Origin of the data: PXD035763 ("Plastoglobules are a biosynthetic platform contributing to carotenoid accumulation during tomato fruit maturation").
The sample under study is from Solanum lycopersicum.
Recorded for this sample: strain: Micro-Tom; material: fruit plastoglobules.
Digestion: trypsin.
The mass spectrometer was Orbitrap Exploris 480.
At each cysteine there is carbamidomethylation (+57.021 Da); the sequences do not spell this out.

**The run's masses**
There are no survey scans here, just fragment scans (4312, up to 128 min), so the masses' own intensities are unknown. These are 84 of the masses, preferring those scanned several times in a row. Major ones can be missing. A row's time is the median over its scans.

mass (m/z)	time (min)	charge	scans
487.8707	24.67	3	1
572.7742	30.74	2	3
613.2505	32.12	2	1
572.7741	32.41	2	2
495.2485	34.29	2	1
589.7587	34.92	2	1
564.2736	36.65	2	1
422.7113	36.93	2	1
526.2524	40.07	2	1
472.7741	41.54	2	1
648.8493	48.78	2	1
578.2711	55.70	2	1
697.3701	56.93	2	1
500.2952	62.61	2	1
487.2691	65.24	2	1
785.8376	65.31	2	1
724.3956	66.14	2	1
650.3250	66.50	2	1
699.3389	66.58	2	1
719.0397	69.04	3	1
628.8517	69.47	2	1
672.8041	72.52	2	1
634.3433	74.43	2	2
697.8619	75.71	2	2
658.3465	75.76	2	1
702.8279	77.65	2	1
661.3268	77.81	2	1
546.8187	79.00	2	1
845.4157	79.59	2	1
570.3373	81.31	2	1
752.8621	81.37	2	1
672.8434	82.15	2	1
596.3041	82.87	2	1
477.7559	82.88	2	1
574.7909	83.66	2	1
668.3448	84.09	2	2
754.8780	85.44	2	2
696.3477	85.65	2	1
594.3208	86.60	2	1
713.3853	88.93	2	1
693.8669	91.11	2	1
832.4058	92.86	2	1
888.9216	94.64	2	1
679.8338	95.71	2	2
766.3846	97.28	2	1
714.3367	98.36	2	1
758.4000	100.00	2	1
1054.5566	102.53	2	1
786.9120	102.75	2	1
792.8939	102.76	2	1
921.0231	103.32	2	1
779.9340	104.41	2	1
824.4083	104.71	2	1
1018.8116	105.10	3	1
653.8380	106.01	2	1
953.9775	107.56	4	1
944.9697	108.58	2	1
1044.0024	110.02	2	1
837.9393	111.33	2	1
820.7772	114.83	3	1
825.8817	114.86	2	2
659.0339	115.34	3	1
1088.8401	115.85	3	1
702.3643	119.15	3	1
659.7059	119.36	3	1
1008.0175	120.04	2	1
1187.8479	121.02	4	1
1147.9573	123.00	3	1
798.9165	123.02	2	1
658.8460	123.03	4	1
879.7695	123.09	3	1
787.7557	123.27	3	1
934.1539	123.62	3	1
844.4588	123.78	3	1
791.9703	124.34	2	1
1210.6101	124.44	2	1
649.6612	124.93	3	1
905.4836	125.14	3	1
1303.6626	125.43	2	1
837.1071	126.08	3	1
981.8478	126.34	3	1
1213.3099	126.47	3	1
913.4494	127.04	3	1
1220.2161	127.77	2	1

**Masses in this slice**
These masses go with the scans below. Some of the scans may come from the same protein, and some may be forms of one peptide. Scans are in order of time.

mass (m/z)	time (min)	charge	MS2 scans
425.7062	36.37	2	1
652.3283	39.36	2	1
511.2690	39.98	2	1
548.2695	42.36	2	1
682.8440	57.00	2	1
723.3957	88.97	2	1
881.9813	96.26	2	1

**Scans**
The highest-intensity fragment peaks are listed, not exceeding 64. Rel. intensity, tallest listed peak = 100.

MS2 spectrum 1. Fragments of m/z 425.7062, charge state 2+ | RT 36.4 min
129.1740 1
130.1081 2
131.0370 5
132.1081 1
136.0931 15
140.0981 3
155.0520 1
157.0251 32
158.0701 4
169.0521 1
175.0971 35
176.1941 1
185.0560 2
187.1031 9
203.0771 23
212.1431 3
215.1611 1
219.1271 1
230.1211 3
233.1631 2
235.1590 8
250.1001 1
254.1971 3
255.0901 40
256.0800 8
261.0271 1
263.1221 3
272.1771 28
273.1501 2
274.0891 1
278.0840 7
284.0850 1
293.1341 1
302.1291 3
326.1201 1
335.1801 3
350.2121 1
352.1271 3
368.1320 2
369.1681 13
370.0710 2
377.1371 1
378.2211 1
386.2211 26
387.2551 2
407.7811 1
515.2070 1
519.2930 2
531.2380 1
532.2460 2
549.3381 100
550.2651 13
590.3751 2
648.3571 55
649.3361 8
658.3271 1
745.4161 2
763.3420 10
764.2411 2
Interpretation: SDVYNPR
Reliability: 0.99
Peak annotations:
129.1740 1 none
130.1081 2 none
131.0370 5 none
132.1081 1 none
136.0931 15 none
140.0981 3 none
155.0520 1 none
157.0251 32 none
158.0701 4 none
169.0521 1 none
175.0971 35 none
176.1941 1 none
185.0560 2 b2-H2O+
187.1031 9 none
203.0771 23 none
212.1431 3 none
215.1611 1 none
219.1271 1 none
230.1211 3 none
233.1631 2 none
235.1590 8 none
250.1001 1 none
254.1971 3 none
255.0901 40 none
256.0800 8 none
261.0271 1 none
263.1221 3 none
272.1771 28 y2+
273.1501 2 none
274.0891 1 none
278.0840 7 none
284.0850 1 none
293.1341 1 none
302.1291 3 b3+
326.1201 1 none
335.1801 3 none
350.2121 1 none
352.1271 3 none
368.1320 2 none
369.1681 13 none
370.0710 2 none
377.1371 1 none
378.2211 1 none
386.2211 26 y3+
387.2551 2 none
407.7811 1 none
515.2070 1 none
519.2930 2 none
531.2380 1 none
532.2460 2 y4-NH3+
549.3381 100 none
550.2651 13 none
590.3751 2 none
648.3571 55 y5+
649.3361 8 none
658.3271 1 none
745.4161 2 none
763.3420 10 none
764.2411 2 none

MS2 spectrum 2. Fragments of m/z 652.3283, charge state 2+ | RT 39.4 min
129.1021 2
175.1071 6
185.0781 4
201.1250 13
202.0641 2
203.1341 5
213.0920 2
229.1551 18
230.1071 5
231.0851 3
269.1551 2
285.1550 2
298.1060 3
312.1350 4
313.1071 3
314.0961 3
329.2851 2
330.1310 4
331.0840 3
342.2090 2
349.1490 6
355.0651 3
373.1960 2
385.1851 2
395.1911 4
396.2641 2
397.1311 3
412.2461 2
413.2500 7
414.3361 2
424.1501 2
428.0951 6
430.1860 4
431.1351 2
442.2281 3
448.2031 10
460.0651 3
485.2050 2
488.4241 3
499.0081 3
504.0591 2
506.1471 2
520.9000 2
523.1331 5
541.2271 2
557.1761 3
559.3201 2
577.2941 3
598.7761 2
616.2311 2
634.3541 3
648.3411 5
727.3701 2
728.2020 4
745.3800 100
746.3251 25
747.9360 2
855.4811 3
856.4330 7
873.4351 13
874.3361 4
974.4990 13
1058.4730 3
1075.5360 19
Interpretation: VETTQPAEVSSR
Reliability: 0.99
Peak annotations:
129.1021 2 none
175.1071 6 none
185.0781 4 none
201.1250 13 a2+
202.0641 2 none
203.1341 5 none
213.0920 2 none
229.1551 18 none
230.1071 5 none
231.0851 3 none
269.1551 2 none
285.1550 2 none
298.1060 3 none
312.1350 4 none
313.1071 3 none
314.0961 3 none
329.2851 2 none
330.1310 4 none
331.0840 3 none
342.2090 2 none
349.1490 6 none
355.0651 3 none
373.1960 2 y7++
385.1851 2 none
395.1911 4 none
396.2641 2 none
397.1311 3 none
412.2461 2 none
413.2500 7 none
414.3361 2 none
424.1501 2 none
428.0951 6 none
430.1860 4 none
431.1351 2 none
442.2281 3 none
448.2031 10 none
460.0651 3 none
485.2050 2 none
488.4241 3 none
499.0081 3 none
504.0591 2 none
506.1471 2 none
520.9000 2 none
523.1331 5 none
541.2271 2 none
557.1761 3 none
559.3201 2 none
577.2941 3 y5+
598.7761 2 none
616.2311 2 none
634.3541 3 none
648.3411 5 y6+
727.3701 2 b7+
728.2020 4 none
745.3800 100 y7+
746.3251 25 none
747.9360 2 none
855.4811 3 none
856.4330 7 b8+
873.4351 13 y8+
874.3361 4 none
974.4990 13 y9+
1058.4730 3 y10-NH3+
1075.5360 19 y10+

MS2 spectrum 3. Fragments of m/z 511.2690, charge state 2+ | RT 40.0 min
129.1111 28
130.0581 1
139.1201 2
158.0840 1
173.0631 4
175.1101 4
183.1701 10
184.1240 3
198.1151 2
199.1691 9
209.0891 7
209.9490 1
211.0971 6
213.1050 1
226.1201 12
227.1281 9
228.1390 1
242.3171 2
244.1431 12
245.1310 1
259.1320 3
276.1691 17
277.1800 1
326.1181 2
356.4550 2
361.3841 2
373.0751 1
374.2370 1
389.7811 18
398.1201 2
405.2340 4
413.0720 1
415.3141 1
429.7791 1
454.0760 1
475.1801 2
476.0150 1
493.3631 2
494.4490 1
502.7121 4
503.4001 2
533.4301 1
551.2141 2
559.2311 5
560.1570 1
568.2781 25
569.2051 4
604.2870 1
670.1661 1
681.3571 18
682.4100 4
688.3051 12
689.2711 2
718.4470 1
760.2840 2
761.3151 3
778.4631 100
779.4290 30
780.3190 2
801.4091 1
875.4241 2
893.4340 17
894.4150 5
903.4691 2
Interpretation: KDPLYETR
Reliability: 0.99
Peak annotations:
129.1111 28 immonium R
130.0581 1 none
139.1201 2 none
158.0840 1 none
173.0631 4 none
175.1101 4 none
183.1701 10 none
184.1240 3 none
198.1151 2 none
199.1691 9 none
209.0891 7 none
209.9490 1 none
211.0971 6 none
213.1050 1 none
226.1201 12 b2-H2O+
227.1281 9 none
228.1390 1 none
242.3171 2 none
244.1431 12 none
245.1310 1 none
259.1320 3 y2-NH3+
276.1691 17 y2+
277.1800 1 none
326.1181 2 none
356.4550 2 none
361.3841 2 none
373.0751 1 none
374.2370 1 none
389.7811 18 none
398.1201 2 none
405.2340 4 none
413.0720 1 none
415.3141 1 none
429.7791 1 none
454.0760 1 none
475.1801 2 none
476.0150 1 none
493.3631 2 none
494.4490 1 none
502.7121 4 none
503.4001 2 none
533.4301 1 none
551.2141 2 none
559.2311 5 none
560.1570 1 none
568.2781 25 y4+
569.2051 4 none
604.2870 1 none
670.1661 1 none
681.3571 18 y5+
682.4100 4 none
688.3051 12 none
689.2711 2 none
718.4470 1 none
760.2840 2 none
761.3151 3 none
778.4631 100 none
779.4290 30 none
780.3190 2 none
801.4091 1 none
875.4241 2 y7-H2O+
893.4340 17 y7+
894.4150 5 none
903.4691 2 none

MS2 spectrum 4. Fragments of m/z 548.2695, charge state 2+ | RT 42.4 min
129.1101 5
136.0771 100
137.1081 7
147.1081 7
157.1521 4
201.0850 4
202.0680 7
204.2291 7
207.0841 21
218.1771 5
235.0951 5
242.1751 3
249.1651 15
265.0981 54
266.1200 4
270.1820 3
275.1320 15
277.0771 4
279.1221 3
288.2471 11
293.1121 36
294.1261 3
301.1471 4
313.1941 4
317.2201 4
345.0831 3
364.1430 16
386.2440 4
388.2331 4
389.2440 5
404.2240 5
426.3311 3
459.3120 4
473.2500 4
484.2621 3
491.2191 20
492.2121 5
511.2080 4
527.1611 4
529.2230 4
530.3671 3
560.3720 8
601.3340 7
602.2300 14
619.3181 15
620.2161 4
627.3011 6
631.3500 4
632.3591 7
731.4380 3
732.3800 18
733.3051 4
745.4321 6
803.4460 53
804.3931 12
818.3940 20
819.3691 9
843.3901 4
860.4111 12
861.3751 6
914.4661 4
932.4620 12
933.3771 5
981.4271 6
Interpretation: YEALQSEAGK
Reliability: 0.99
Peak annotations:
129.1101 5 none
136.0771 100 immonium Y
137.1081 7 none
147.1081 7 y1+
157.1521 4 none
201.0850 4 int EA
202.0680 7 none
204.2291 7 none
207.0841 21 none
218.1771 5 none
235.0951 5 none
242.1751 3 none
249.1651 15 none
265.0981 54 none
266.1200 4 none
270.1820 3 none
275.1320 15 none
277.0771 4 none
279.1221 3 none
288.2471 11 none
293.1121 36 b2+
294.1261 3 none
301.1471 4 y6-H2O++
313.1941 4 none
317.2201 4 none
345.0831 3 none
364.1430 16 b3+
386.2440 4 none
388.2331 4 none
389.2440 5 none
404.2240 5 y4+
426.3311 3 none
459.3120 4 none
473.2500 4 y5-H2O+
484.2621 3 none
491.2191 20 none
492.2121 5 none
511.2080 4 none
527.1611 4 none
529.2230 4 none
530.3671 3 none
560.3720 8 none
601.3340 7 none
602.2300 14 none
619.3181 15 y6+
620.2161 4 none
627.3011 6 none
631.3500 4 none
632.3591 7 none
731.4380 3 none
732.3800 18 y7+
733.3051 4 none
745.4321 6 none
803.4460 53 y8+
804.3931 12 none
818.3940 20 none
819.3691 9 none
843.3901 4 none
860.4111 12 none
861.3751 6 none
914.4661 4 y9-H2O+
932.4620 12 y9+
933.3771 5 none
981.4271 6 none

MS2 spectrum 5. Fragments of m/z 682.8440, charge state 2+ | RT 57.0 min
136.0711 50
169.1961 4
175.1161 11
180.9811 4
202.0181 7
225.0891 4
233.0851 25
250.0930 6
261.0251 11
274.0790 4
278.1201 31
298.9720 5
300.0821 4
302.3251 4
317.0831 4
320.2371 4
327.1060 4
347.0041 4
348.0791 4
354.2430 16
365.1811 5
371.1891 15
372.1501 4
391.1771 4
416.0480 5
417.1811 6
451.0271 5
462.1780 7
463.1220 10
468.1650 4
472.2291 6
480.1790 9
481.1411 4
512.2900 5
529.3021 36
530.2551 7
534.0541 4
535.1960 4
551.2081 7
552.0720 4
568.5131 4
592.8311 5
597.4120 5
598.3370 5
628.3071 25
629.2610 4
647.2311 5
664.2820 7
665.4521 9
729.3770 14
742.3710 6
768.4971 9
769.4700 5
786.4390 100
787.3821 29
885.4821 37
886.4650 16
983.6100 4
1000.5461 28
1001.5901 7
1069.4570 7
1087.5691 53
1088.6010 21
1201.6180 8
Interpretation: YNSDVGTVGTPVR
Reliability: 0.99
Peak annotations:
136.0711 50 a1+
169.1961 4 none
175.1161 11 y1+
180.9811 4 none
202.0181 7 none
225.0891 4 none
233.0851 25 none
250.0930 6 none
261.0251 11 none
274.0790 4 none
278.1201 31 b2+
298.9720 5 none
300.0821 4 none
302.3251 4 none
317.0831 4 none
320.2371 4 none
327.1060 4 none
347.0041 4 none
348.0791 4 none
354.2430 16 none
365.1811 5 none
371.1891 15 none
372.1501 4 none
391.1771 4 none
416.0480 5 none
417.1811 6 none
451.0271 5 none
462.1780 7 b4-H2O+
463.1220 10 none
468.1650 4 none
472.2291 6 none
480.1790 9 b4+
481.1411 4 none
512.2900 5 y5-NH3+
529.3021 36 y5+
530.2551 7 none
534.0541 4 none
535.1960 4 none
551.2081 7 none
552.0720 4 none
568.5131 4 none
592.8311 5 none
597.4120 5 none
598.3370 5 none
628.3071 25 none
629.2610 4 none
647.2311 5 none
664.2820 7 none
665.4521 9 none
729.3770 14 none
742.3710 6 none
768.4971 9 none
769.4700 5 none
786.4390 100 y8+
787.3821 29 none
885.4821 37 y9+
886.4650 16 none
983.6100 4 none
1000.5461 28 y10+
1001.5901 7 none
1069.4570 7 none
1087.5691 53 y11+
1088.6010 21 none
1201.6180 8 y12+

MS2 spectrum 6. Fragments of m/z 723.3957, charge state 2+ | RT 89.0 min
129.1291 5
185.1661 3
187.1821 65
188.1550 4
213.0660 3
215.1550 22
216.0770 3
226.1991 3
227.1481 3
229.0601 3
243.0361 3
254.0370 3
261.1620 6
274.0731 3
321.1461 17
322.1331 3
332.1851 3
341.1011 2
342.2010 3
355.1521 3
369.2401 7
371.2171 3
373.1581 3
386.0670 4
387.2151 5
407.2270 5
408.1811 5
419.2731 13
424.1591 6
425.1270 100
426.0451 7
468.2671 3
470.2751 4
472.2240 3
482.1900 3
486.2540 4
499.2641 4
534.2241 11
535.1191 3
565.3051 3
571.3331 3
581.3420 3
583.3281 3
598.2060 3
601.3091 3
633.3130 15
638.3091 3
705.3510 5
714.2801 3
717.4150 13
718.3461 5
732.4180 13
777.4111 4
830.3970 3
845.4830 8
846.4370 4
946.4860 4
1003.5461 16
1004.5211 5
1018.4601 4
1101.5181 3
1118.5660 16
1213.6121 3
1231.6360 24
Interpretation: TILDGTLVVDSANK
Reliability: 0.99
Peak annotations:
129.1291 5 none
185.1661 3 none
187.1821 65 none
188.1550 4 none
213.0660 3 none
215.1550 22 none
216.0770 3 none
226.1991 3 none
227.1481 3 none
229.0601 3 none
243.0361 3 none
254.0370 3 none
261.1620 6 y2+
274.0731 3 none
321.1461 17 none
322.1331 3 none
332.1851 3 y3+
341.1011 2 none
342.2010 3 int ILD
355.1521 3 none
369.2401 7 none
371.2171 3 none
373.1581 3 none
386.0670 4 none
387.2151 5 none
407.2270 5 none
408.1811 5 none
419.2731 13 none
424.1591 6 none
425.1270 100 none
426.0451 7 none
468.2671 3 none
470.2751 4 none
472.2240 3 none
482.1900 3 none
486.2540 4 none
499.2641 4 none
534.2241 11 none
535.1191 3 none
565.3051 3 none
571.3331 3 none
581.3420 3 none
583.3281 3 b6-H2O+
598.2060 3 none
601.3091 3 b6+
633.3130 15 y6+
638.3091 3 none
705.3510 5 none
714.2801 3 none
717.4150 13 none
718.3461 5 none
732.4180 13 none
777.4111 4 none
830.3970 3 none
845.4830 8 y8+
846.4370 4 none
946.4860 4 y9+
1003.5461 16 y10+
1004.5211 5 none
1018.4601 4 none
1101.5181 3 y11-NH3+
1118.5660 16 y11+
1213.6121 3 y12-H2O+
1231.6360 24 y12+

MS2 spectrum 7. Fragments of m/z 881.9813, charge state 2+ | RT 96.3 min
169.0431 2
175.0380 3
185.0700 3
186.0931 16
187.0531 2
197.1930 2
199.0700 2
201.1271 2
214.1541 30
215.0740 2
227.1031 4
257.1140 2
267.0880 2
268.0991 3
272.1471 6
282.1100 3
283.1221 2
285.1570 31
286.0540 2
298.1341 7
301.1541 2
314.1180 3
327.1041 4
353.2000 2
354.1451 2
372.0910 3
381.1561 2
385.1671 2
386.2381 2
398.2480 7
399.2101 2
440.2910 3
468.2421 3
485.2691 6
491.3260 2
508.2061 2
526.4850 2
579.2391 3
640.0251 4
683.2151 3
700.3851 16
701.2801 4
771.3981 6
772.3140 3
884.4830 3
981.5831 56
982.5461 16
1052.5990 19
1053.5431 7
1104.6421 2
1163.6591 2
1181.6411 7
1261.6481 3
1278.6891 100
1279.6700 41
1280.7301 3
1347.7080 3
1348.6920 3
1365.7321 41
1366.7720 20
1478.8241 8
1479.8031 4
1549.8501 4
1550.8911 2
Interpretation: NVALSPEAPLAPVTVER
Reliability: 0.99
Peak annotations:
169.0431 2 none
175.0380 3 none
185.0700 3 none
186.0931 16 none
187.0531 2 none
197.1930 2 none
199.0700 2 none
201.1271 2 none
214.1541 30 none
215.0740 2 none
227.1031 4 int PE
257.1140 2 none
267.0880 2 none
268.0991 3 none
272.1471 6 none
282.1100 3 none
283.1221 2 none
285.1570 31 b3+
286.0540 2 none
298.1341 7 int PEA
301.1541 2 none
314.1180 3 none
327.1041 4 none
353.2000 2 none
354.1451 2 none
372.0910 3 none
381.1561 2 none
385.1671 2 int SPEA
386.2381 2 none
398.2480 7 b4+
399.2101 2 none
440.2910 3 none
468.2421 3 b5-NH3+
485.2691 6 b5+
491.3260 2 none
508.2061 2 none
526.4850 2 none
579.2391 3 none
640.0251 4 none
683.2151 3 none
700.3851 16 y6+
701.2801 4 none
771.3981 6 none
772.3140 3 none
884.4830 3 y8+
981.5831 56 y9+
982.5461 16 none
1052.5990 19 y10+
1053.5431 7 none
1104.6421 2 none
1163.6591 2 y11-H2O+
1181.6411 7 y11+
1261.6481 3 y12-NH3+
1278.6891 100 y12+
1279.6700 41 none
1280.7301 3 none
1347.7080 3 y13-H2O+
1348.6920 3 y13-NH3+
1365.7321 41 y13+
1366.7720 20 none
1478.8241 8 y14+
1479.8031 4 y14+ M+1
1549.8501 4 y15+
1550.8911 2 none

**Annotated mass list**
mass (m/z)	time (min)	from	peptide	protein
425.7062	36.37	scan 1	SDVYNPR	Uncharacterized protein (A0A3Q7FEY7)
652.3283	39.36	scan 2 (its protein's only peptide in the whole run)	VETTQPAEVSSR	O-fucosyltransferase family protein (A0A3Q7GYA8) (rests on one peptide)
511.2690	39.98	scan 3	KDPLYETR	loxC
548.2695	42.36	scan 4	YEALQSEAGK	Uncharacterized protein (A0A3Q7FRI6)
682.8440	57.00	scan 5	YNSDVGTVGTPVR	cathDInh
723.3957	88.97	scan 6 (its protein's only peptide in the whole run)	TILDGTLVVDSANK	Uncharacterized protein (A0A3Q7H2S3) (rests on one peptide)
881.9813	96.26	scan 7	NVALSPEAPLAPVTVER	Caleosin (A0A3Q7JD10)